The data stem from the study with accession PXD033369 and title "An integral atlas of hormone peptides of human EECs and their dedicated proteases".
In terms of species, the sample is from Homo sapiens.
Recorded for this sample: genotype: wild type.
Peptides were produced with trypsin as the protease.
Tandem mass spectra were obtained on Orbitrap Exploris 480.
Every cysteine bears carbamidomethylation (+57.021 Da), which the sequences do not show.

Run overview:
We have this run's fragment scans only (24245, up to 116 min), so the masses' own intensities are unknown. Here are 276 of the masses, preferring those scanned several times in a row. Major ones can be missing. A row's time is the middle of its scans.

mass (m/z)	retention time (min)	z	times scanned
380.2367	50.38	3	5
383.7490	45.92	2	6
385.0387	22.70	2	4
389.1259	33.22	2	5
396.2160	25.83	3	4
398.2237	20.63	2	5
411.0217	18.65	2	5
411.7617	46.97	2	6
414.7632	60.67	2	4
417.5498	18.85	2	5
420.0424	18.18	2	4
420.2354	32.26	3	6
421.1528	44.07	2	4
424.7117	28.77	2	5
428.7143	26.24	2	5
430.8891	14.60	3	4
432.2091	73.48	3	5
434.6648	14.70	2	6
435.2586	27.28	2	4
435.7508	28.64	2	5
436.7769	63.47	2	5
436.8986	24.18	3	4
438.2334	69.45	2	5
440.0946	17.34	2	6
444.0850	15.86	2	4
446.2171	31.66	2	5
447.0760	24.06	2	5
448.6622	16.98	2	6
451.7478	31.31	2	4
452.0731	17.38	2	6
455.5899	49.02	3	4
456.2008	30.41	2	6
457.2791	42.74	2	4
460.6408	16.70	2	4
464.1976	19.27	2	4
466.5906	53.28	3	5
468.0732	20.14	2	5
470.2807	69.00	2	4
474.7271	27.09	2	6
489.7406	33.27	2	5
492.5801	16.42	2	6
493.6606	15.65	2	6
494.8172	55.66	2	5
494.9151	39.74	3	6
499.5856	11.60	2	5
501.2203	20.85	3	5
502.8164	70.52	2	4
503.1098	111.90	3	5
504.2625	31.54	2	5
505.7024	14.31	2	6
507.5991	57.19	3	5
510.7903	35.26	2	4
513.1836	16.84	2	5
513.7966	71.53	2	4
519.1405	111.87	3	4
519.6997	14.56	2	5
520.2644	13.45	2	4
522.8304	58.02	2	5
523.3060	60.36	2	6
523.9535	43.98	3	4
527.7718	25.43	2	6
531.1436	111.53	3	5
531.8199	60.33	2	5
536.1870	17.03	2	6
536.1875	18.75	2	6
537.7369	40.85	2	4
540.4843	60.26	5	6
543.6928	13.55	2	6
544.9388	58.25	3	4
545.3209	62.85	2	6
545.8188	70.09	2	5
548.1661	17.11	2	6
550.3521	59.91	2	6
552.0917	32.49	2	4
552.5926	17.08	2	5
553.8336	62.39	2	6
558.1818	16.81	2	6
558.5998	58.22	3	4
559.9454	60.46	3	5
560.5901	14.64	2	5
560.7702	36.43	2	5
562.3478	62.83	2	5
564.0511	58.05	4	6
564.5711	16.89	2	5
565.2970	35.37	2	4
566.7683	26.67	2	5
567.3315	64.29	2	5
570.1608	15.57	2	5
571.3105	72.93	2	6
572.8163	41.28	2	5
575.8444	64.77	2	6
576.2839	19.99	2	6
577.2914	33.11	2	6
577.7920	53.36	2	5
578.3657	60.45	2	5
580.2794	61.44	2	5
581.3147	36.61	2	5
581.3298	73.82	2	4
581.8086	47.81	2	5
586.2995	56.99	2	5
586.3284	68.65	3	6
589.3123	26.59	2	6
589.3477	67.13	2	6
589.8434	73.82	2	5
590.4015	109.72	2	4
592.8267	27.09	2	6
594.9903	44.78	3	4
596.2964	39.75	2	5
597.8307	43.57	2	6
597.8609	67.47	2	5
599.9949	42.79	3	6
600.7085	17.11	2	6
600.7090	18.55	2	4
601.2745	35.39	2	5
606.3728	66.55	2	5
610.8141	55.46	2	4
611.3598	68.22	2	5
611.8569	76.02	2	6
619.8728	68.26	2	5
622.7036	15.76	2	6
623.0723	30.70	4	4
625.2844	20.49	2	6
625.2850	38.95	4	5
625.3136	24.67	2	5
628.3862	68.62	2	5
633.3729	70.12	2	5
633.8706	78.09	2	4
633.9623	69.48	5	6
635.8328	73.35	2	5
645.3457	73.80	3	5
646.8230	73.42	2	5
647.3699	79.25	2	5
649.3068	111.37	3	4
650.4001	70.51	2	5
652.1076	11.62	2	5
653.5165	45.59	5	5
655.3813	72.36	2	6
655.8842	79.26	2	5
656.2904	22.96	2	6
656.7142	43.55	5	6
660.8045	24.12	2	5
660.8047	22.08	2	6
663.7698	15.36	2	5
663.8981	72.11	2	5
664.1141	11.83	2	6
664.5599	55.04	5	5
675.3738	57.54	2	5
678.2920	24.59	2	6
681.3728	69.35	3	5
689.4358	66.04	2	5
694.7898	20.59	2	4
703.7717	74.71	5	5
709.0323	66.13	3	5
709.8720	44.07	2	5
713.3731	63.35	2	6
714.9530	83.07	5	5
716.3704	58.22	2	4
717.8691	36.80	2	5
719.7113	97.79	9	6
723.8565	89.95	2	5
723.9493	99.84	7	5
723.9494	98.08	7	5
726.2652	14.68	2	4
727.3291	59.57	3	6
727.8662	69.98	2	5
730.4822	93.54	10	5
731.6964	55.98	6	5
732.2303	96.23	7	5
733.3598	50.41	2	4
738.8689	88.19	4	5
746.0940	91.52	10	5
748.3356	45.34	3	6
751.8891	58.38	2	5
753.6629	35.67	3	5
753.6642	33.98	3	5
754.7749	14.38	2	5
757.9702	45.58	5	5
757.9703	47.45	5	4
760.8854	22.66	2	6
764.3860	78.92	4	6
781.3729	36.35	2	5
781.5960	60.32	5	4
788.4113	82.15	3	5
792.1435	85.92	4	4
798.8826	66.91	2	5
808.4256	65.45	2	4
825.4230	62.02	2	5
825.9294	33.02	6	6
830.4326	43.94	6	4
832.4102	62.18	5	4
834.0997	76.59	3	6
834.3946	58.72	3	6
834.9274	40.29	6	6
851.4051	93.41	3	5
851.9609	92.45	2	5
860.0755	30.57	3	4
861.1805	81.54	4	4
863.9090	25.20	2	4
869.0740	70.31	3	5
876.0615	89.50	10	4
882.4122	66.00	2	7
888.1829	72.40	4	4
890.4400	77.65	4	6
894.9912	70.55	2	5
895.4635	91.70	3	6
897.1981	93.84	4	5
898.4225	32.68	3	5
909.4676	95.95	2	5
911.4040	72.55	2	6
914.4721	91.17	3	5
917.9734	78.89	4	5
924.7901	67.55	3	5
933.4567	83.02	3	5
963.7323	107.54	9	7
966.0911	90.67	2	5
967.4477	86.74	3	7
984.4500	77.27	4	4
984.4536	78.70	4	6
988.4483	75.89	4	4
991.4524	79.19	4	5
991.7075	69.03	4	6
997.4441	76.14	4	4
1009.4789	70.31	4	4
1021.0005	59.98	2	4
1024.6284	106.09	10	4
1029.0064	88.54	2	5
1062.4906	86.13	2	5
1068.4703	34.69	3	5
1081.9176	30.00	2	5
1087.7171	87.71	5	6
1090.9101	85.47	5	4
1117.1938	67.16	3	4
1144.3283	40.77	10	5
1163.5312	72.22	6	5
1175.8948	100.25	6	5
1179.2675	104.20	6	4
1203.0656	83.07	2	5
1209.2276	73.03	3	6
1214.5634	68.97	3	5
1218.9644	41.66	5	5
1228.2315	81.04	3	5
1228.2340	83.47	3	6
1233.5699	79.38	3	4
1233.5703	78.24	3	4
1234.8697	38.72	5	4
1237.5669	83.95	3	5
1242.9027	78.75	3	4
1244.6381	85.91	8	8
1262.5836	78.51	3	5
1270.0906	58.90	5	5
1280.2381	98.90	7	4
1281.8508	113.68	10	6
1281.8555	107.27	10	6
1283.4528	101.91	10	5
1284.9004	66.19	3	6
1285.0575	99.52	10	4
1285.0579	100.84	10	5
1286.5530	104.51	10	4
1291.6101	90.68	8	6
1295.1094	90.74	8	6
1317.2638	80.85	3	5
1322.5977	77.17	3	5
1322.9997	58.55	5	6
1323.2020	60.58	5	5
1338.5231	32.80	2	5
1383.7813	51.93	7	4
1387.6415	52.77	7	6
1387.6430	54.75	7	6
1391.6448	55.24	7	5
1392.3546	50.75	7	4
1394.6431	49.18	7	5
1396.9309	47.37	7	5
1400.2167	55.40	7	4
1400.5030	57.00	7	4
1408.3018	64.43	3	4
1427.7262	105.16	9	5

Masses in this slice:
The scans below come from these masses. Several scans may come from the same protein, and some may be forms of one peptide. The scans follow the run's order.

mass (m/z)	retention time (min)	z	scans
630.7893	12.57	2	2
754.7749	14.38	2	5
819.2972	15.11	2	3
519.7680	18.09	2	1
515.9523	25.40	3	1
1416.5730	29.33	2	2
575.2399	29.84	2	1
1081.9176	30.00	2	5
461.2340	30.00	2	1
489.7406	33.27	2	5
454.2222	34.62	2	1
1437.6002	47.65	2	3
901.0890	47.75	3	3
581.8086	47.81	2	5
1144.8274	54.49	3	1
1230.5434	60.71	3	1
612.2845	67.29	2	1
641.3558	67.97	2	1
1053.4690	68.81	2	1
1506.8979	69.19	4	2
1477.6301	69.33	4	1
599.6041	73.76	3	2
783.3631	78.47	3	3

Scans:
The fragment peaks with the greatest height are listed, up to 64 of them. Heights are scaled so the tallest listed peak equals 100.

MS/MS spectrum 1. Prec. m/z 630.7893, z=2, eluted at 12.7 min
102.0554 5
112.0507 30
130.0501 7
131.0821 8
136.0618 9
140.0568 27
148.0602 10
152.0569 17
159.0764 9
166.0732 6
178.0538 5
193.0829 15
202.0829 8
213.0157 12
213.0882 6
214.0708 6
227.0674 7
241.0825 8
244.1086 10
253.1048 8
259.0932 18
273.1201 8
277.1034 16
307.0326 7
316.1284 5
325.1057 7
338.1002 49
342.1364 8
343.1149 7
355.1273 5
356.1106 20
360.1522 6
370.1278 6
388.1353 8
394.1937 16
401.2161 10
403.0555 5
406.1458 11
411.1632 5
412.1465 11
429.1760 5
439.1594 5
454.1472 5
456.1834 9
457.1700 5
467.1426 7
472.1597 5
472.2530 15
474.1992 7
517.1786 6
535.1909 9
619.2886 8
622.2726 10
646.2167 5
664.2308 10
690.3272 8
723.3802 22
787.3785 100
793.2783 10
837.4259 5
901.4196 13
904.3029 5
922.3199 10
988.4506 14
Putative peptide: SANSNPAM[Oxidation]APRE - very strong, 99%
Source protein: Somatostatin (SST, P61278)
Peak annotations: 148.0602 y(1), 401.2161 y(3), 472.2530 y(4), 619.2886 y(5), 690.3272 y(6), 787.3785 y(7), 394.1937 y(7)++, 901.4196 y(8), 988.4506 y(9), 159.0764 b(2), 273.1201 b(3), 360.1522 b(4), 474.1992 b(5), 130.0501 y(1)-H2O, 723.3802 y(7)-CH4SO, 837.4259 y(8)-CH4SO, 456.1834 b(5)-H2O, 457.1700 b(5)-NH3, 131.0821 a(2), 622.2726 parent-NH3++, 316.1284 int. NSN, 102.0554 imm. E

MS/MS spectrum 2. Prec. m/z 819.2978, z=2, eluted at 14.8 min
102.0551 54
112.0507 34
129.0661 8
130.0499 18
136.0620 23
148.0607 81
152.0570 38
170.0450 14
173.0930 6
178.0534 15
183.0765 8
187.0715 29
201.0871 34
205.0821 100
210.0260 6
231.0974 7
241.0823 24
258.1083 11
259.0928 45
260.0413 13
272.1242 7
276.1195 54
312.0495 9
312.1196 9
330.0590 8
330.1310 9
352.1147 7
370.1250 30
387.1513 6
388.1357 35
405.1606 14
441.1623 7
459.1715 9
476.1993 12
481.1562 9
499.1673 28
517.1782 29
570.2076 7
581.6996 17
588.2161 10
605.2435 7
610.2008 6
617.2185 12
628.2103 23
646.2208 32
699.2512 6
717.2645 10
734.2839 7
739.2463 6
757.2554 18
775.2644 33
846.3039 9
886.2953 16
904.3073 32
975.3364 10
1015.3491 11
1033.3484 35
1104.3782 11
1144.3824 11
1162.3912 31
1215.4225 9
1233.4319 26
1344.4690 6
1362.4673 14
Putative peptide: EEEEEEEEEAEAGE - very strong, 99%
Source protein: Chromogranin-A (CHGA, P10645)
Peak annotations: 148.0607 y(1), 205.0821 y(2), 276.1195 y(3), 405.1606 y(4), 476.1993 y(5), 605.2435 y(6), 734.2839 y(7), 259.0928 b(2), 388.1357 b(3), 517.1782 b(4), 646.2208 b(5), 775.2644 b(6), 904.3073 b(7), 1033.3484 b(8), 1162.3912 b(9), 1233.4319 b(10), 1362.4673 b(11), 130.0499 y(1)-H2O, 187.0715 y(2)-H2O, 258.1083 y(3)-H2O, 387.1513 y(4)-H2O, 241.0823 b(2)-H2O, 370.1250 b(3)-H2O, 499.1673 b(4)-H2O, 628.2103 b(5)-H2O, 757.2554 b(6)-H2O, 886.2953 b(7)-H2O, 1144.3824 b(9)-H2O, 1215.4225 b(10)-H2O, 1344.4690 b(11)-H2O, 102.0551 a(1), 231.0974 a(2), 129.0661 int. AG, 173.0930 int. EA-CO, 183.0765 int. EA-H2O, 201.0871 int. EA, 272.1242 int. AEA, 312.1196 int. EEA-H2O, 330.1310 int. EEA, 459.1715 int. EEEA

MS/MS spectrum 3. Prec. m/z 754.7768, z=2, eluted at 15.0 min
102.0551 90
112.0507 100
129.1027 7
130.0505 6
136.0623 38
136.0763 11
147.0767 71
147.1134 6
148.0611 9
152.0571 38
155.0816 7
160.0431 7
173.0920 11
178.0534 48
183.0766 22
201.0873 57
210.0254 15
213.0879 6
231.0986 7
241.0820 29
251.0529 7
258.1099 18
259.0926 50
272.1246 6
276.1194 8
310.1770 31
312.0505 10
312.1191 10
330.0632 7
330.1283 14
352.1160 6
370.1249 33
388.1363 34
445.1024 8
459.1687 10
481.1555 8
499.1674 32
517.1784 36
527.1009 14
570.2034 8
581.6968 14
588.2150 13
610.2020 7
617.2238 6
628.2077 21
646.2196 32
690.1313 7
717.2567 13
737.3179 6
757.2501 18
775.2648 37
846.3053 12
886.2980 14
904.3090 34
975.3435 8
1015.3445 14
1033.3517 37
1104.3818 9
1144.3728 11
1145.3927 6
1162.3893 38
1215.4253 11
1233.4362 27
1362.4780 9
Compared with scan 2, this peptide measures about 129.04 Da lighter. Shared peaks include that scan's b(4), b(5), b(6), b(7), b(8), b(9), b(10) and b(11). Moved by the same mass: that scan's y(3) to 147.0767 (y(2) here), y(4) to 276.1194 (y(3) here).
Putative peptide: EEEEEEEEEAEAG - very strong, 99%
Source protein: Chromogranin-A (CHGA, P10645)
Peak annotations: 147.0767 y(2), 276.1194 y(3), 259.0926 b(2), 388.1363 b(3), 517.1784 b(4), 646.2196 b(5), 775.2648 b(6), 904.3090 b(7), 1033.3517 b(8), 1162.3893 b(9), 1233.4362 b(10), 1362.4780 b(11), 258.1099 y(3)-H2O, 241.0820 b(2)-H2O, 370.1249 b(3)-H2O, 499.1674 b(4)-H2O, 628.2077 b(5)-H2O, 757.2501 b(6)-H2O, 886.2980 b(7)-H2O, 1015.3445 b(8)-H2O, 1144.3728 b(9)-H2O, 1215.4253 b(10)-H2O, 102.0551 a(1), 231.0986 a(2), 173.0920 int. EA-CO, 183.0766 int. EA-H2O, 201.0873 int. EA, 272.1246 int. AEA, 312.1191 int. EEA-H2O, 330.1283 int. EEA

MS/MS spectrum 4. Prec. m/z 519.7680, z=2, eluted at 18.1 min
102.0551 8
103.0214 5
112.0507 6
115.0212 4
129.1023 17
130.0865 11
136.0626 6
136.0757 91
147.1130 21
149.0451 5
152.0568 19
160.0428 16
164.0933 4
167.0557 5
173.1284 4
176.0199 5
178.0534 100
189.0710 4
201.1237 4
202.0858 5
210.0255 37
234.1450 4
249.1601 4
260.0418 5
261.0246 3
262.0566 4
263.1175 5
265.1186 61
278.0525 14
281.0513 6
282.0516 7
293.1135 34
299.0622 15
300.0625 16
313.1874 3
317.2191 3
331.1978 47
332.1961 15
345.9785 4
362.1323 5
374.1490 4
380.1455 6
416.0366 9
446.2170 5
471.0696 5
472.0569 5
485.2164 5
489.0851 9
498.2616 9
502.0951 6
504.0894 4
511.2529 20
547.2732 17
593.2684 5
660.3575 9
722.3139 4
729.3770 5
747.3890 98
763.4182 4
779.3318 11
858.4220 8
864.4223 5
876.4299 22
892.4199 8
Putative peptide: no confident match

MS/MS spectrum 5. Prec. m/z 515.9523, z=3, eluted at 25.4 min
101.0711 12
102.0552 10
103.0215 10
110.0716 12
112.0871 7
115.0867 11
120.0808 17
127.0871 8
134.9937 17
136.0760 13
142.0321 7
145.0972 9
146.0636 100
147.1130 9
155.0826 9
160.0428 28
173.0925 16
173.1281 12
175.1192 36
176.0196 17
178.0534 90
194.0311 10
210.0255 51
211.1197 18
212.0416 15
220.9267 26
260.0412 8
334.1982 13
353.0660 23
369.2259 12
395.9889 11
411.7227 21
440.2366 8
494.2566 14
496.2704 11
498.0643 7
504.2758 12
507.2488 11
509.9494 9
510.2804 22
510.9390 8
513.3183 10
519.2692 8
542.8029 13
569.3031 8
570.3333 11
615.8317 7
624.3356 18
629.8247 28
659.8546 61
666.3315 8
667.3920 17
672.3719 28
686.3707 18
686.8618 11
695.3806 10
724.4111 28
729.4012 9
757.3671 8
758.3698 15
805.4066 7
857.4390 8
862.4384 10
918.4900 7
Putative peptide: ARAYGFRGPGPQLR - very strong, 99%
Source protein: Chromogranin-A (CHGA, P10645)
Peak annotations: 175.1192 y(1), 513.3183 y(4), 570.3333 y(5), 667.3920 y(6), 334.1982 y(6)++, 724.4111 y(7), 542.8029 y(10)++, 624.3356 y(11)++, 659.8546 y(12)++, 519.2692 b(5), 666.3315 b(6), 411.7227 b(7)++, 440.2366 b(8)++, 629.8247 b(12)++, 686.3707 b(13)++, 615.8317 y(11)-NH3++, 729.4012 y(13)-NH3++, 211.1197 b(2)-NH3, 805.4066 b(7)-NH3, 862.4384 b(8)-NH3, 509.9494 parent-H2O+++, 510.2804 parent-NH3+++, 101.0711 imm. Q, 112.0871 imm. R-NH3, 120.0808 imm. F, 136.0760 imm. Y

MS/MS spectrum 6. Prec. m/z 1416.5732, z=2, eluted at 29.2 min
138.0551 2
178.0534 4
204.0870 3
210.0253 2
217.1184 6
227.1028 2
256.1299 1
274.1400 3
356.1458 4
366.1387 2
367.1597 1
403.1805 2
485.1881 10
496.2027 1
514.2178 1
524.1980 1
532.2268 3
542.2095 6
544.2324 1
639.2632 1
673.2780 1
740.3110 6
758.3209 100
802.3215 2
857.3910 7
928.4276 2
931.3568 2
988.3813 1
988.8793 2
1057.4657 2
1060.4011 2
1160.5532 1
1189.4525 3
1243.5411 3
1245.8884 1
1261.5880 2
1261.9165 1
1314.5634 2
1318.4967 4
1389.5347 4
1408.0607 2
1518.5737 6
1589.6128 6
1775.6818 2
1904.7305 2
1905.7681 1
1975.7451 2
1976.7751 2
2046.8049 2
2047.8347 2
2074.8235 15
Putative peptide: REEEEEEEEEAEAGEEAVPEEEGPT - very strong, 99%
Source protein: Chromogranin-A (CHGA, P10645)
Peak annotations: 217.1184 y(2), 274.1400 y(3), 403.1805 y(4), 532.2268 y(5), 758.3209 y(7), 857.3910 y(8), 928.4276 y(9), 1057.4657 y(10), 1243.5411 y(12), 1314.5634 y(13), 544.2324 b(4), 673.2780 b(5), 802.3215 b(6), 931.3568 b(7), 1060.4011 b(8), 1189.4525 b(9), 1318.4967 b(10), 1389.5347 b(11), 1518.5737 b(12), 1589.6128 b(13), 1775.6818 b(15), 1904.7305 b(16), 1975.7451 b(17), 988.3813 b(17)++, 2074.8235 b(18), 256.1299 y(3)-H2O, 514.2178 y(5)-H2O, 740.3110 y(7)-H2O, 1408.0607 parent-NH3++, 227.1028 int. PE, 356.1458 int. PEE, 485.1881 int. PEEE, 542.2095 int. PEEEG, 639.2632 int. PEEEGP, 988.8793 b(17)++ iso1

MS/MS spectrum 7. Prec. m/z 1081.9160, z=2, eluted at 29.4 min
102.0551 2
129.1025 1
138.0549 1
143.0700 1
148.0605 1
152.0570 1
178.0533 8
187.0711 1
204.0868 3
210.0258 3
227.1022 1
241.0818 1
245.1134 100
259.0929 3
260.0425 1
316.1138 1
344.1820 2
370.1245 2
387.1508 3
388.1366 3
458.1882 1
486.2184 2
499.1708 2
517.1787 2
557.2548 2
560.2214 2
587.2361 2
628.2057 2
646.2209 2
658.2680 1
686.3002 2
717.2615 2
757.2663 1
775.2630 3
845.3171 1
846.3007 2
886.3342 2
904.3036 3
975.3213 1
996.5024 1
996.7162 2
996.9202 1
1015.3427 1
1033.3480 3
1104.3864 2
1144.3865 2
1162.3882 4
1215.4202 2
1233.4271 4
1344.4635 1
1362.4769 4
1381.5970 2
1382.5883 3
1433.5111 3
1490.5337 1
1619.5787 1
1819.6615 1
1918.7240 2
Compared with scan 2, the neutral mass is about 525.24 Da heavier. The peaks in common include that scan's b(5), b(6), b(7), b(8), b(9), b(10), b(11) and y(1).
Putative peptide: EEEEEEEEEAEAGEEAVPE - very strong, 99%
Source protein: Chromogranin-A (CHGA, P10645)
Peak annotations: 148.0605 y(1), 245.1134 y(2), 344.1820 y(3), 259.0929 b(2), 388.1366 b(3), 517.1787 b(4), 646.2209 b(5), 775.2630 b(6), 904.3036 b(7), 1033.3480 b(8), 1162.3882 b(9), 1233.4271 b(10), 1362.4769 b(11), 1433.5111 b(12), 1490.5337 b(13), 1619.5787 b(14), 1819.6615 b(16), 1918.7240 b(17), 227.1022 y(2)-H2O, 241.0818 b(2)-H2O, 370.1245 b(3)-H2O, 499.1708 b(4)-H2O, 628.2057 b(5)-H2O, 1015.3427 b(8)-H2O, 1144.3865 b(9)-H2O, 1215.4202 b(10)-H2O, 1344.4635 b(11)-H2O, 102.0551 a(1), 187.0711 int. GE, 316.1138 int. GEE, 387.1508 int. EAGE

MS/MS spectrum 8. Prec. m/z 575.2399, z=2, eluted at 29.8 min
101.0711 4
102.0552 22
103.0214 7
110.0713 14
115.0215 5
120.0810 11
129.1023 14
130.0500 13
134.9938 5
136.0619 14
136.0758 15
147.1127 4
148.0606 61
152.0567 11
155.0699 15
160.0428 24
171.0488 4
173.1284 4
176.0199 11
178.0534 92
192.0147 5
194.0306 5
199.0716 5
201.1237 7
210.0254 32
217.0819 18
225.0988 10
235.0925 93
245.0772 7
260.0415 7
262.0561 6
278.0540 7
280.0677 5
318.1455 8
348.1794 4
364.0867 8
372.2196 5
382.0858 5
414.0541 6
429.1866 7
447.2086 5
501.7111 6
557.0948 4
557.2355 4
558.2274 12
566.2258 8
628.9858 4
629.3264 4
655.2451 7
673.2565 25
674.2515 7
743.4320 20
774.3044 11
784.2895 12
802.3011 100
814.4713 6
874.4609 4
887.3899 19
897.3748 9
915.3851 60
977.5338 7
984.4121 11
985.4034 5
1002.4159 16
Putative peptide: HSGFEDELSE - very strong, 99%
Source protein: Chromogranin-A (CHGA, P10645)
Peak annotations: 148.0606 y(1), 235.0925 y(2), 348.1794 y(3), 225.0988 b(2), 429.1866 b(4), 558.2274 b(5), 673.2565 b(6), 802.3011 b(7), 915.3851 b(8), 1002.4159 b(9), 501.7111 b(9)++, 130.0500 y(1)-H2O, 217.0819 y(2)-H2O, 655.2451 b(6)-H2O, 784.2895 b(7)-H2O, 897.3748 b(8)-H2O, 984.4121 b(9)-H2O, 774.3044 a(7), 887.3899 a(8), 173.1284 int. LS-CO, 201.1237 int. LS, 245.0772 int. ED, 102.0552 imm. E, 110.0713 imm. H, 120.0810 imm. F

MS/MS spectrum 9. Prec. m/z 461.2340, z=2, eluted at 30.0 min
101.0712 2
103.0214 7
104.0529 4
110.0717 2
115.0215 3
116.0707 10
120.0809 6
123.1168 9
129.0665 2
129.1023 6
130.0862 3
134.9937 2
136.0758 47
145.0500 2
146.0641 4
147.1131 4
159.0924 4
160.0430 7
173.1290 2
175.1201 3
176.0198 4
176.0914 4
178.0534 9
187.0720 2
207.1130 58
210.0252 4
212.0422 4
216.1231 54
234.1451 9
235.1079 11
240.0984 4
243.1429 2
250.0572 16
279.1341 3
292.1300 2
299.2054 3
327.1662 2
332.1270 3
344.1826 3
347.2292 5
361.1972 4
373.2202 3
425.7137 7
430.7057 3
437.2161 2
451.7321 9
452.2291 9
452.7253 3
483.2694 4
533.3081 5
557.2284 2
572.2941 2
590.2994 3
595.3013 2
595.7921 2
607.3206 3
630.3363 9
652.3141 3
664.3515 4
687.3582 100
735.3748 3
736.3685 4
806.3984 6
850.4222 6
Putative peptide: AYGFRGPGP - very strong, 99%
Source protein: Chromogranin-A (CHGA, P10645)
Peak annotations: 116.0707 y(1), 327.1662 y(4), 483.2694 y(5), 630.3363 y(6), 687.3582 y(7), 344.1826 y(7)++, 850.4222 y(8), 425.7137 y(8)++, 235.1079 b(2), 292.1300 b(3), 595.3013 b(5), 652.3141 b(6), 806.3984 b(8), 207.1130 a(2), 452.2291 parent-H2O++, 361.1972 int. GFR, 120.0809 imm. F, 136.0758 imm. Y

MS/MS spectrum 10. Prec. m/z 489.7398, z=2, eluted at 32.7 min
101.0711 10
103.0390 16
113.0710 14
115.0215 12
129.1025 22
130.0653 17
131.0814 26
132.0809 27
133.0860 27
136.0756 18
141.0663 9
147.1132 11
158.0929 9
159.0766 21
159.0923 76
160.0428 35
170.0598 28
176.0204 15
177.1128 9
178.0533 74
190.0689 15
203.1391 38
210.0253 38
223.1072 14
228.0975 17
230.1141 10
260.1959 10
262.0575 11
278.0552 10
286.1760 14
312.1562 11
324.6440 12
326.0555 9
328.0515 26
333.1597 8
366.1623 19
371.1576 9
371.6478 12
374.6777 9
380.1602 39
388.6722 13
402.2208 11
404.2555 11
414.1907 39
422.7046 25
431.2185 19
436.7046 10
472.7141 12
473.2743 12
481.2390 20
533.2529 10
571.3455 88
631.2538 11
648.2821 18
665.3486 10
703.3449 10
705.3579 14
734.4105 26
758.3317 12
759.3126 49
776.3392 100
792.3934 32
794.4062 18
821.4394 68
Putative peptide: WSKMDQLA - very strong, 99%
Source protein: Chromogranin-A (CHGA, P10645)
Peak annotations: 203.1391 y(2), 705.3579 y(6), 792.3934 y(7), 533.2529 b(4), 648.2821 b(5), 324.6440 b(5)++, 776.3392 b(6), 388.6722 b(6)++, 631.2538 b(5)-NH3, 758.3317 b(6)-H2O, 759.3126 b(6)-NH3, 380.1602 b(6)-NH3++, 436.7046 b(7)-NH3++, 101.0711 imm. Q, 159.0923 imm. W

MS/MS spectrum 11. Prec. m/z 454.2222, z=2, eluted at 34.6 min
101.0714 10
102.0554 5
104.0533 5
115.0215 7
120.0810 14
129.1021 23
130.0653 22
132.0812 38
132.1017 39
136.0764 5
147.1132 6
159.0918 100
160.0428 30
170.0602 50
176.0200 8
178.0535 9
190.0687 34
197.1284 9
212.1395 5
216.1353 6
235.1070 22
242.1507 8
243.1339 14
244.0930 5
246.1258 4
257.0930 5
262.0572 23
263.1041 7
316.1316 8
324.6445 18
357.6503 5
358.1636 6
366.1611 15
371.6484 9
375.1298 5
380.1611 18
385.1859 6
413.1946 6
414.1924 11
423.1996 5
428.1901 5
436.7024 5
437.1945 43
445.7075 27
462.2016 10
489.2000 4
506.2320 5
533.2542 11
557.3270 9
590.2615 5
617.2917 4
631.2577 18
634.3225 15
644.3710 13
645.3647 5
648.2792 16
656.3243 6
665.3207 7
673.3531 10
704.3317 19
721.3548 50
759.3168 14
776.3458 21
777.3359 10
Relative to scan 10, the neutral mass is about 71.04 Da lighter. The peaks in common include that scan's b(4), b(5), b(5)++ and b(6). Shifted by that mass: that scan's y(2) to 132.1017 (y(1) here), y(6) to 634.3225 (y(5) here), y(7) to 721.3548 (y(6) here).
Putative peptide: WSKMDQL - very strong, 99%
Source protein: Chromogranin-A (CHGA, P10645)
Peak annotations: 132.1017 y(1), 506.2320 y(4), 634.3225 y(5), 721.3548 y(6), 533.2542 b(4), 648.2792 b(5), 324.6445 b(5)++, 776.3458 b(6), 242.1507 y(2)-H2O, 243.1339 y(2)-NH3, 358.1636 y(3)-NH3, 489.2000 y(4)-NH3, 617.2917 y(5)-NH3, 704.3317 y(6)-NH3, 385.1859 b(3)-NH3, 631.2577 b(5)-NH3, 316.1316 b(5)-NH3++, 759.3168 b(6)-NH3, 380.1611 b(6)-NH3++, 246.1258 a(2), 445.7075 parent-NH3++, 216.1353 int. SK, 244.0930 int. DQ, 462.2016 int. SKMD, 101.0714 imm. Q, 104.0533 imm. M, 159.0918 imm. W

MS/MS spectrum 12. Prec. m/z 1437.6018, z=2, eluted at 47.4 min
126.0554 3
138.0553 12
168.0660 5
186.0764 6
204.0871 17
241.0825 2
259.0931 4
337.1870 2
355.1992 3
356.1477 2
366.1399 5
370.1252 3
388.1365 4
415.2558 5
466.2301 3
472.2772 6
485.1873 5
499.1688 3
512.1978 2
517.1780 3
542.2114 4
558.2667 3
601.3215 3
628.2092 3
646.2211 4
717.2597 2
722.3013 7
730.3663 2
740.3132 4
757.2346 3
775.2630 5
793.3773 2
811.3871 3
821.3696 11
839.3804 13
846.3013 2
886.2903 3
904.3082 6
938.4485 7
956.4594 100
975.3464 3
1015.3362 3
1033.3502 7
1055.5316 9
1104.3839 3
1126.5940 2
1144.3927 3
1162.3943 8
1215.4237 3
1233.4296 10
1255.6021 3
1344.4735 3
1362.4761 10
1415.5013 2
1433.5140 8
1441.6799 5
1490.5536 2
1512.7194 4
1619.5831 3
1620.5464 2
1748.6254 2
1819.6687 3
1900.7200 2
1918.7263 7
Compared with scan 7, this peptide measures about 711.37 Da heavier. Shared peaks include that scan's b(9), b(10), b(11), b(12), b(13), b(14), b(16) and b(17). Shifted by that mass: that scan's y(3) to 1055.5316 (y(10) here).
Putative peptide: EEEEEEEEEAEAGEEAVPEEEGPTVV - very strong, 99%
Source protein: Chromogranin-A (CHGA, P10645)
Peak annotations: 415.2558 y(4), 472.2772 y(5), 601.3215 y(6), 730.3663 y(7), 956.4594 y(9), 1055.5316 y(10), 1255.6021 y(12), 1441.6799 y(14), 1512.7194 y(15), 259.0931 b(2), 388.1365 b(3), 517.1780 b(4), 646.2211 b(5), 775.2630 b(6), 904.3082 b(7), 1033.3502 b(8), 1162.3943 b(9), 1233.4296 b(10), 1362.4761 b(11), 1433.5140 b(12), 1490.5536 b(13), 1619.5831 b(14), 1748.6254 b(15), 1819.6687 b(16), 1918.7263 b(17), 938.4485 y(9)-H2O, 241.0825 b(2)-H2O, 370.1252 b(3)-H2O, 499.1688 b(4)-H2O, 628.2092 b(5)-H2O, 886.2903 b(7)-H2O, 1015.3362 b(8)-H2O, 1144.3927 b(9)-H2O, 1215.4237 b(10)-H2O, 1344.4735 b(11)-H2O, 1415.5013 b(12)-H2O, 1900.7200 b(17)-H2O, 355.1992 int. GPTV, 356.1477 int. PEE, 485.1873 int. PEEE, 542.2114 int. PEEEG

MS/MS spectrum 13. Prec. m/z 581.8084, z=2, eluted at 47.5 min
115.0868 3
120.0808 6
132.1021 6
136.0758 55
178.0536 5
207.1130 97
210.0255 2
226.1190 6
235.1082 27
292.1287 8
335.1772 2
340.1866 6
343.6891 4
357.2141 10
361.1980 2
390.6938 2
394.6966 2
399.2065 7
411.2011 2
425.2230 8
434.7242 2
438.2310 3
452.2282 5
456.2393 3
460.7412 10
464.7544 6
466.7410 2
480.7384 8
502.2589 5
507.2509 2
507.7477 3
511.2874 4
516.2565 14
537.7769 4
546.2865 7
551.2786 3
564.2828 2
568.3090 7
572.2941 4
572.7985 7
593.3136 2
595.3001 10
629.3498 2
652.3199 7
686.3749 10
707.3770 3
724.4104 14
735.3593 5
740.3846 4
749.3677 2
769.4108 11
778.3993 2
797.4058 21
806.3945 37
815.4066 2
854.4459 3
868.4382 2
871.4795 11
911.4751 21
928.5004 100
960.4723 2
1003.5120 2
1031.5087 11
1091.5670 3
Compared with scan 9, this peptide measures about 241.15 Da heavier. The peaks in common include that scan's b(2), b(3), b(5), b(6) and b(8). Shifted by that mass: scan 9's y(1) to 357.2141 (y(3) here), y(4) to 568.3090 (y(6) here), y(5) to 724.4104 (y(7) here), y(6) to 871.4795 (y(8) here), y(7) to 928.5004 (y(9) here).
Putative peptide: AYGFRGPGPQL - very strong, 99%
Source protein: Chromogranin-A (CHGA, P10645)
Peak annotations: 132.1021 y(1), 357.2141 y(3), 511.2874 y(5), 568.3090 y(6), 724.4104 y(7), 871.4795 y(8), 928.5004 y(9), 464.7544 y(9)++, 1091.5670 y(10), 546.2865 y(10)++, 235.1082 b(2), 292.1287 b(3), 595.3001 b(5), 652.3199 b(6), 749.3677 b(7), 806.3945 b(8), 452.2282 b(9)++, 1031.5087 b(10), 516.2565 b(10)++, 340.1866 y(3)-NH3, 551.2786 y(6)-NH3, 854.4459 y(8)-NH3, 911.4751 y(9)-NH3, 456.2393 y(9)-NH3++, 537.7769 y(10)-NH3++, 394.6966 b(8)-H2O++, 507.2509 b(10)-H2O++, 507.7477 b(10)-NH3++, 207.1130 a(2), 778.3993 a(8), 1003.5120 a(10), 572.7985 parent-H2O++, 226.1190 int. PQ, 361.1980 int. GFR, 120.0808 imm. F, 136.0758 imm. Y

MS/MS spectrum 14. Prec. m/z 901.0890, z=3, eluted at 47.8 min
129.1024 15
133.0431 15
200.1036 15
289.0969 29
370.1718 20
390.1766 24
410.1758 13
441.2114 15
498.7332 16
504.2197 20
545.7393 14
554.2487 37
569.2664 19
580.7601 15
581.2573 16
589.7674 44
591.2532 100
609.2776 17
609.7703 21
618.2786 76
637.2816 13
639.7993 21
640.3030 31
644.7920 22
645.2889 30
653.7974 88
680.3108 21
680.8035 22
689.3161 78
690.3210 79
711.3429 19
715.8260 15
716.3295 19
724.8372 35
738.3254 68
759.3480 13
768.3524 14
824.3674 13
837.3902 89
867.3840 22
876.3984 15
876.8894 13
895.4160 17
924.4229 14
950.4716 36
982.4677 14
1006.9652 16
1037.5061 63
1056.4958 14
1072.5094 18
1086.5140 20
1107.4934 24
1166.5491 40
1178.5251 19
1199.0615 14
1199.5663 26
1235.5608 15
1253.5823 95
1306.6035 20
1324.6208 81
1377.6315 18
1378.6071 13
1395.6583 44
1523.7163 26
Putative peptide: CQGKYTPSGQAGAAASESLFVSNHAY - very strong, 99%
Source protein: Fructose-bisphosphate aldolase A (ALDOA, P04075)
Peak annotations: 390.1766 y(3), 504.2197 y(4), 591.2532 y(5), 690.3210 y(6), 837.3902 y(7), 950.4716 y(8), 1037.5061 y(9), 1166.5491 y(10), 1253.5823 y(11), 1324.6208 y(12), 1395.6583 y(13), 1523.7163 y(15), 982.4677 y(20)++, 289.0969 b(2), 637.2816 b(5), 738.3254 b(6), 1107.4934 b(10), 554.2487 b(10)++, 1178.5251 b(11), 589.7674 b(11)++, 1235.5608 b(12), 618.2786 b(12)++, 653.7974 b(13)++, 1377.6315 b(14), 689.3161 b(14)++, 724.8372 b(15)++, 768.3524 b(16)++, 545.7393 b(10)-NH3++, 580.7601 b(11)-H2O++, 581.2573 b(11)-NH3++, 609.2776 b(12)-H2O++, 609.7703 b(12)-NH3++, 644.7920 b(13)-H2O++, 645.2889 b(13)-NH3++, 680.3108 b(14)-H2O++, 680.8035 b(14)-NH3++, 715.8260 b(15)-H2O++, 759.3480 b(16)-H2O++, 867.3840 b(18)-H2O++, 924.4229 b(19)-NH3++, 133.0431 a(1), 895.4160 parent-NH3+++, 200.1036 int. QA, 370.1718 int. PSGQ, 410.1758 int. SNHA, 441.2114 int. PSGQA, 716.3295 b(15)-H2O++ iso1

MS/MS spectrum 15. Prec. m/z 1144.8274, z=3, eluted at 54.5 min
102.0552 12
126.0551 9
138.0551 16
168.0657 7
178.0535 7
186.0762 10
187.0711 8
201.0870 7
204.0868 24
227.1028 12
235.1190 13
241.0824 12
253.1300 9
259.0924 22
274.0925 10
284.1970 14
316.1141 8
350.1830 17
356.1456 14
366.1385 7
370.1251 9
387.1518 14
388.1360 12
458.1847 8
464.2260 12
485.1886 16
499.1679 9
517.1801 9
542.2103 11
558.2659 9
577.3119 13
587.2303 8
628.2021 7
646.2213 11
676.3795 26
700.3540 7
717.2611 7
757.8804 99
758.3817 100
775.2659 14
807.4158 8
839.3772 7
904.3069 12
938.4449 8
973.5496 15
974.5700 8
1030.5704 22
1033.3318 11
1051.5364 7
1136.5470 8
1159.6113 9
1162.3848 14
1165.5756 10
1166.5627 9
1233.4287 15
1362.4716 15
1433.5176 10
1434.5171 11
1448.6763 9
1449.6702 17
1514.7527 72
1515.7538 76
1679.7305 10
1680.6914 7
Against scan 12, the neutral mass is about 558.27 Da heavier. Shared peaks include that scan's b(4), b(5), b(6), b(7), b(9), b(10), b(11) and b(12). Shifted by that mass: scan 12's y(4) to 973.5496 (y(9) here), y(5) to 1030.5704 (y(10) here), y(6) to 1159.6113 (y(11) here), y(9) to 1514.7527 (y(14) here).
Putative peptide: EEEEEEEEEAEAGEEAVPEEEGPTVVLNPHP - very strong, 99%
Source protein: Chromogranin-A (CHGA, P10645)
Peak annotations: 253.1300 y(2), 350.1830 y(3), 464.2260 y(4), 577.3119 y(5), 676.3795 y(6), 973.5496 y(9), 1030.5704 y(10), 1159.6113 y(11), 1514.7527 y(14), 757.8804 y(14)++, 807.4158 y(15)++, 259.0924 b(2), 388.1360 b(3), 517.1801 b(4), 646.2213 b(5), 775.2659 b(6), 904.3069 b(7), 1162.3848 b(9), 1233.4287 b(10), 1362.4716 b(11), 1433.5176 b(12), 235.1190 y(2)-H2O, 700.3540 y(13)-H2O++, 241.0824 b(2)-H2O, 370.1251 b(3)-H2O, 499.1679 b(4)-H2O, 102.0552 a(1), 187.0711 int. GE, 201.0870 int. EA, 227.1028 int. PE, 316.1141 int. GEE, 356.1456 int. PEE, 387.1518 int. EAGE, 485.1886 int. PEEE, 542.2103 int. PEEEG, 758.3817 y(14)++ iso1, 1434.5171 b(12) iso1, 1515.7538 y(14) iso1

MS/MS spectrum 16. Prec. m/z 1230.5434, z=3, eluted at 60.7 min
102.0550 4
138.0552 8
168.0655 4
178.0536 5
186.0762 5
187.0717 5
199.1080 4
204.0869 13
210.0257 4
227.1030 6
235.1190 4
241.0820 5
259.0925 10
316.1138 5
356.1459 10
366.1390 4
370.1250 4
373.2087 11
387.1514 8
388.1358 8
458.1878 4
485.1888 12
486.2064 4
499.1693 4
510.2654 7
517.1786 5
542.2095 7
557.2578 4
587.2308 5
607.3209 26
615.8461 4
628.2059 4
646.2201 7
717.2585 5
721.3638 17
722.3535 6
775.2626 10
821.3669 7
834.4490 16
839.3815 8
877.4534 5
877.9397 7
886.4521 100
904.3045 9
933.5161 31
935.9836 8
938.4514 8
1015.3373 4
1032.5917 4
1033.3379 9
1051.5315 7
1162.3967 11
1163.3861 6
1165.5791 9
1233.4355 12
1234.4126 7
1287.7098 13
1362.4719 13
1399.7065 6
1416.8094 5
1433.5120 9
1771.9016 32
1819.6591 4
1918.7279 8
Compared with scan 15, this peptide measures about 257.15 Da heavier. Recurring here: that scan's b(4), b(5), b(6), b(7), b(9), b(10), b(11) and b(12). Moved by the same mass: scan 15's y(2) to 510.2654 (y(5) here), y(3) to 607.3209 (y(6) here), y(4) to 721.3638 (y(7) here), y(5) to 834.4490 (y(8) here), y(6) to 933.5161 (y(9) here).
Putative peptide: EEEEEEEEEAEAGEEAVPEEEGPTVVLNPHPSLG - very strong, 99%
Source protein: Chromogranin-A (CHGA, P10645)
Peak annotations: 373.2087 y(4), 510.2654 y(5), 607.3209 y(6), 721.3638 y(7), 834.4490 y(8), 933.5161 y(9), 1032.5917 y(10), 615.8461 y(12)++, 1287.7098 y(13), 1771.9016 y(17), 886.4521 y(17)++, 935.9836 y(18)++, 259.0925 b(2), 388.1358 b(3), 517.1786 b(4), 646.2201 b(5), 775.2626 b(6), 904.3045 b(7), 1162.3967 b(9), 1233.4355 b(10), 1362.4719 b(11), 1433.5120 b(12), 1819.6591 b(16), 1918.7279 b(17), 877.9397 y(17)-NH3++, 241.0820 b(2)-H2O, 370.1250 b(3)-H2O, 499.1693 b(4)-H2O, 628.2059 b(5)-H2O, 1015.3373 b(8)-H2O, 102.0550 a(1), 187.0717 int. GE, 199.1080 int. PT, 227.1030 int. PE, 235.1190 int. PH, 316.1138 int. GEE, 356.1459 int. PEE, 387.1514 int. EAGE, 485.1888 int. PEEE, 542.2095 int. PEEEG

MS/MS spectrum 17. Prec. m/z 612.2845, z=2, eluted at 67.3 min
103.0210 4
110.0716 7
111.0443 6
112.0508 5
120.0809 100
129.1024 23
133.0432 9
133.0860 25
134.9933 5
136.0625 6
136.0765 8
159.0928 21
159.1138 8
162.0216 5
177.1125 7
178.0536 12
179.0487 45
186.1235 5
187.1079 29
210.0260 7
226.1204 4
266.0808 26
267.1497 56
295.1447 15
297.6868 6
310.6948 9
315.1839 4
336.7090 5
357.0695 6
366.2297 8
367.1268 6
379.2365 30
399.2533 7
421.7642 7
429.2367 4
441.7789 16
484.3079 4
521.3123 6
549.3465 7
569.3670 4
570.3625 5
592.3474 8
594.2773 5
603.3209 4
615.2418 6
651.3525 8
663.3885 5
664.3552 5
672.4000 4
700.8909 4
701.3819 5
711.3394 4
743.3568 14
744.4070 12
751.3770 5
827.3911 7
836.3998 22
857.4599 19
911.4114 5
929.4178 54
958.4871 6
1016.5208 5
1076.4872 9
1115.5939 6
Putative peptide: FFWKTFTSC - very strong, 99%
Source protein: Somatostatin (SST, P61278)
Peak annotations: 179.0487 y(1), 266.0808 y(2), 367.1268 y(3), 615.2418 y(5), 929.4178 y(7), 1076.4872 y(8), 295.1447 b(2), 958.4871 b(7), 911.4114 y(7)-H2O, 267.1497 a(2), 315.1839 int. WK, 120.0809 imm. F, 133.0432 imm. C(cam), 159.0928 imm. W

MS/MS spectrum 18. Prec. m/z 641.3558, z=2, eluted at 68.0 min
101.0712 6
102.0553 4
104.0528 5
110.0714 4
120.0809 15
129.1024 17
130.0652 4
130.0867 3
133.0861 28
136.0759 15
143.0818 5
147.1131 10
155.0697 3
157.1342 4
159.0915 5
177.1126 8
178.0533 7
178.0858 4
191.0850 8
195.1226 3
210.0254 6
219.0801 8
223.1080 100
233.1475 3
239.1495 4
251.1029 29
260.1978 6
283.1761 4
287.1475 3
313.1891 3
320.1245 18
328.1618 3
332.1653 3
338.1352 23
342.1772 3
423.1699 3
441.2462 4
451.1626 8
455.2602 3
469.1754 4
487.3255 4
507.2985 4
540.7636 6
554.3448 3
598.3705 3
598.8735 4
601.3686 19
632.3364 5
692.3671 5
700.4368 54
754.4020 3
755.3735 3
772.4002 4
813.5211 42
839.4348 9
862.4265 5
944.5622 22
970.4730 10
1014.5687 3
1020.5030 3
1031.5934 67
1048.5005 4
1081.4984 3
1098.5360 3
Putative peptide: SYSMIVNNLLK - strong, 90%
Source protein: Calcyclin-binding protein (CACYBP, Q9HB71)
Peak annotations: 147.1131 y(1), 260.1978 y(2), 487.3255 y(4), 601.3686 y(5), 700.4368 y(6), 813.5211 y(7), 944.5622 y(8), 1031.5934 y(9), 251.1029 b(2), 338.1352 b(3), 469.1754 b(4), 129.1024 y(1)-H2O, 130.0867 y(1)-NH3, 1014.5687 y(9)-NH3, 507.2985 y(9)-H2O++, 320.1245 b(3)-H2O, 451.1626 b(4)-H2O, 223.1080 a(2), 191.0850 int. SM-CO, 219.0801 int. SM, 328.1618 int. VNN, 332.1653 int. SMI, 342.1772 int. NNL, 441.2462 int. IVNN, 455.2602 int. NNLL, 104.0528 imm. M, 136.0759 imm. Y

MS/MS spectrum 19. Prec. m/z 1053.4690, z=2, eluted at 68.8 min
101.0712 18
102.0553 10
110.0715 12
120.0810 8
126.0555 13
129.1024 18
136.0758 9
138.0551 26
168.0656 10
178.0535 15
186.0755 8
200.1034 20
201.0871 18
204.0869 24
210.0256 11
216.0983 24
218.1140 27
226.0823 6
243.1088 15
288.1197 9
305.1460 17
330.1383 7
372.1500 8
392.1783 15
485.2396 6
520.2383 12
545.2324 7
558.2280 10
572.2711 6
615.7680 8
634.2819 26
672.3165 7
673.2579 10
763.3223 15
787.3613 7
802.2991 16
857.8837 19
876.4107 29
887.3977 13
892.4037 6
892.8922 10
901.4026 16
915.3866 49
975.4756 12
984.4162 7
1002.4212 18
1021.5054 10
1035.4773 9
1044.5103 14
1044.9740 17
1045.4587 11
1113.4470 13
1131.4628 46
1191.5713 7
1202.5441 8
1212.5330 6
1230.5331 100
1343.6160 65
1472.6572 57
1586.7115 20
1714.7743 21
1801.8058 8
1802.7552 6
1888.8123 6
Compared with scan 8, this peptide measures about 956.46 Da heavier. The peaks in common include that scan's b(5), b(6), b(7), b(8) and b(9).
Putative peptide: HSGFEDELSEVLENQSSQA - very strong, 99%
Source protein: Chromogranin-A (CHGA, P10645)
Peak annotations: 218.1140 y(2), 305.1460 y(3), 392.1783 y(4), 520.2383 y(5), 634.2819 y(6), 763.3223 y(7), 876.4107 y(8), 975.4756 y(9), 558.2280 b(5), 673.2579 b(6), 802.2991 b(7), 915.3866 b(8), 1002.4212 b(9), 1131.4628 b(10), 1230.5331 b(11), 615.7680 b(11)++, 1343.6160 b(12), 672.3165 b(12)++, 1472.6572 b(13), 1586.7115 b(14), 1714.7743 b(15), 857.8837 b(15)++, 1801.8058 b(16), 901.4026 b(16)++, 1888.8123 b(17), 200.1034 y(2)-H2O, 201.0871 y(2)-NH3, 288.1197 y(3)-NH3, 984.4162 b(9)-H2O, 1113.4470 b(10)-H2O, 1212.5330 b(11)-H2O, 892.4037 b(16)-H2O++, 892.8922 b(16)-NH3++, 887.3977 a(8), 1202.5441 a(11), 216.0983 int. QS, 243.1088 int. NQ, 372.1500 int. ENQ, 485.2396 int. LENQ, 101.0712 imm. Q, 102.0553 imm. E, 110.0715 imm. H, 120.0810 imm. F

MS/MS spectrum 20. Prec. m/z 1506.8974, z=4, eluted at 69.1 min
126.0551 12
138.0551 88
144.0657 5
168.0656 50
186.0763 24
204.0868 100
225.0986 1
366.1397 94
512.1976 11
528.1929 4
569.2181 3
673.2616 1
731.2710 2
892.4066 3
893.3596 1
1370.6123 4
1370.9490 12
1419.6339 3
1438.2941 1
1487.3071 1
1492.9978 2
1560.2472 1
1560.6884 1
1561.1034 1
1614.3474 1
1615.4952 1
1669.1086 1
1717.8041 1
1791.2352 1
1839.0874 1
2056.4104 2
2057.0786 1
Putative peptide: no confident match

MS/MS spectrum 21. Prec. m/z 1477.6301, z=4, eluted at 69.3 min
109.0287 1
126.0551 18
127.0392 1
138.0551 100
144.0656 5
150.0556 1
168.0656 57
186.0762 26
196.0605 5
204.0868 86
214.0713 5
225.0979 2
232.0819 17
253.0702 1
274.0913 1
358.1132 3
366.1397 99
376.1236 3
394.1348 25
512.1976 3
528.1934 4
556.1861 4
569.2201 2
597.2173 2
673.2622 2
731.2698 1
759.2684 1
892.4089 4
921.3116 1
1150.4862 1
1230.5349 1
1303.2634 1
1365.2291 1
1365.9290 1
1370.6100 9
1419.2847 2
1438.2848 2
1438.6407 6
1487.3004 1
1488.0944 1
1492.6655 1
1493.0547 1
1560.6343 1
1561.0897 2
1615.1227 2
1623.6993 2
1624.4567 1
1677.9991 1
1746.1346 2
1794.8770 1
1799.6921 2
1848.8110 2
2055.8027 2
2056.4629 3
Putative peptide: not identified

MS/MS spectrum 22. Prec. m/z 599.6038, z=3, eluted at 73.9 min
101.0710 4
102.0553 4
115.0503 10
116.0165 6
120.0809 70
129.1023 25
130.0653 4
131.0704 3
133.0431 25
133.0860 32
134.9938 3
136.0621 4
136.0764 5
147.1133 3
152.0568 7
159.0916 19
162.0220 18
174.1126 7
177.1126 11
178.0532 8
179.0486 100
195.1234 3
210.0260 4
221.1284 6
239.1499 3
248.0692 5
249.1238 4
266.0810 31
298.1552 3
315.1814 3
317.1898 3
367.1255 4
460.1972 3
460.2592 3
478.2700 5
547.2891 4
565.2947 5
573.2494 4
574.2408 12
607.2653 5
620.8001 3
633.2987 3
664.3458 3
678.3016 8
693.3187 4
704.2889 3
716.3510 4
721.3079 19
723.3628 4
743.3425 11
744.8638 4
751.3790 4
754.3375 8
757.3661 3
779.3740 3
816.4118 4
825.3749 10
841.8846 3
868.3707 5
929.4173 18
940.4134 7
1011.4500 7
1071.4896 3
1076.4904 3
Compared with scan 17, this peptide measures about 573.24 Da heavier. Recurring here: that scan's y(1), y(2), y(3), y(7) and y(8). Shifted by that mass: that scan's b(2) to 868.3707 (b(7) here).
Putative peptide: [Carbamyl]-AGCKNFFWKTFTSC - strong, 90%
Source protein: Somatostatin (SST, P61278)
Peak annotations: 179.0486 y(1), 266.0810 y(2), 367.1255 y(3), 743.3425 y(6), 929.4173 y(7), 1076.4904 y(8), 841.8846 y(13)++, 115.0503 b(1), 460.1972 b(4), 574.2408 b(5), 721.3079 b(6), 868.3707 b(7), 248.0692 y(2)-H2O, 704.2889 b(6)-NH3, 633.2987 b(10)-H2O++, 757.3661 b(12)-H2O++, 693.3187 a(6), 221.1284 int. TF-CO, 249.1238 int. TF, 315.1814 int. WK, 478.2700 int. KTFT, 120.0809 imm. F, 133.0431 imm. C(cam), 159.0916 imm. W

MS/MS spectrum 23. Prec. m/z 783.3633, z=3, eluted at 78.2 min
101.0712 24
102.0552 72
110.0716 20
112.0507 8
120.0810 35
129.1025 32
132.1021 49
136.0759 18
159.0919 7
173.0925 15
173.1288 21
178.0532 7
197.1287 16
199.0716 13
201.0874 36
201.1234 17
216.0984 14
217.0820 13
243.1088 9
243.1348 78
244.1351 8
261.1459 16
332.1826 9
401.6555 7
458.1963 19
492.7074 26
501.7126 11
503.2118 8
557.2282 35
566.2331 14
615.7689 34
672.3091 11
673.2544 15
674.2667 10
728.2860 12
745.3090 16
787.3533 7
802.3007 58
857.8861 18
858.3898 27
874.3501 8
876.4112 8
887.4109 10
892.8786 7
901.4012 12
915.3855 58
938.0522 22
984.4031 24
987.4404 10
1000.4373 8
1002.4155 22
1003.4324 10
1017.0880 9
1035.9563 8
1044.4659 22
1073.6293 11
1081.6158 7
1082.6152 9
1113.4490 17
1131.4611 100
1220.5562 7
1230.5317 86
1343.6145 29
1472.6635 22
Compared with scan 19, this peptide measures about 242.14 Da heavier. The peaks in common include that scan's b(10), b(11), b(11)++, b(12), b(12)++, b(13), b(15)++ and b(16)++. Moved by the same mass: scan 19's y(6) to 876.4112 (y(8) here).
Putative peptide: HSGFEDELSEVLENQSSQAEL - very strong, 99%
Source protein: Chromogranin-A (CHGA, P10645)
Peak annotations: 132.1021 y(1), 261.1459 y(2), 332.1826 y(3), 876.4112 y(8), 673.2544 b(6), 802.3007 b(7), 401.6555 b(7)++, 915.3855 b(8), 458.1963 b(8)++, 1002.4155 b(9), 501.7126 b(9)++, 1131.4611 b(10), 566.2331 b(10)++, 1230.5317 b(11), 615.7689 b(11)++, 1343.6145 b(12), 672.3091 b(12)++, 1472.6635 b(13), 857.8861 b(15)++, 901.4012 b(16)++, 1044.4659 b(19)++, 243.1348 y(2)-H2O, 858.3898 y(8)-H2O, 987.4404 y(9)-H2O, 984.4031 b(9)-H2O, 492.7074 b(9)-H2O++, 1113.4490 b(10)-H2O, 557.2282 b(10)-H2O++, 892.8786 b(16)-NH3++, 1000.4373 b(18)-NH3++, 1035.9563 b(19)-NH3++, 173.0925 int. AE-CO, 173.1288 int. LS-CO, 199.0716 int. SE-H2O, 201.0874 int. AE, 201.1234 int. LS, 216.0984 int. QS, 217.0820 int. SE, 243.1088 int. NQ, 101.0712 imm. Q, 102.0552 imm. E, 110.0716 imm. H, 120.0810 imm. F

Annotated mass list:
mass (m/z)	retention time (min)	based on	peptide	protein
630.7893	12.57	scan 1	SANSNPAM[Oxidation]APRE	SST
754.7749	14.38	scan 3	EEEEEEEEEAEAG	CHGA
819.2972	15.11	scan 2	EEEEEEEEEAEAGE	CHGA
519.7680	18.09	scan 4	no label	-
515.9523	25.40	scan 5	ARAYGFRGPGPQLR	CHGA
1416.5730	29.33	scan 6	REEEEEEEEEAEAGEEAVPEEEGPT	CHGA
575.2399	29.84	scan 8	HSGFEDELSE	CHGA
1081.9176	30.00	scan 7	EEEEEEEEEAEAGEEAVPE	CHGA
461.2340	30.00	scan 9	AYGFRGPGP	CHGA
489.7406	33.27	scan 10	WSKMDQLA	CHGA
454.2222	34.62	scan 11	WSKMDQL	CHGA
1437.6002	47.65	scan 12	EEEEEEEEEAEAGEEAVPEEEGPTVV	CHGA
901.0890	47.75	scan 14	CQGKYTPSGQAGAAASESLFVSNHAY	ALDOA
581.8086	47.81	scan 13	AYGFRGPGPQL	CHGA
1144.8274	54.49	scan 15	EEEEEEEEEAEAGEEAVPEEEGPTVVLNPHP	CHGA
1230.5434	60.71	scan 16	EEEEEEEEEAEAGEEAVPEEEGPTVVLNPHPSLG	CHGA
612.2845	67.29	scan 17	FFWKTFTSC	SST
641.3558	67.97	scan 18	SYSMIVNNLLK	CACYBP
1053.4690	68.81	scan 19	HSGFEDELSEVLENQSSQA	CHGA
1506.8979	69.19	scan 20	no label	-
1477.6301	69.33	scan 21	no label	-
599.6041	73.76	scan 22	[Carbamyl]-AGCKNFFWKTFTSC	SST
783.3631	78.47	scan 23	HSGFEDELSEVLENQSSQAEL	CHGA

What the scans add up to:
- Scans 1, 17 and 22: 3 peptides of Somatostatin (SST, P61278). These scans cover residues 89-100 and 103-116 of its 116 residues.
- Scans 2, 3, 5, 6, 7, 8, 9, 10, 11, 12, 13, 15, 16, 19 and 23: 15 peptides of Chromogranin-A (CHGA, P10645). These scans cover residues 97-117, 227-261, 342-349 and 378-391 of its 457 residues.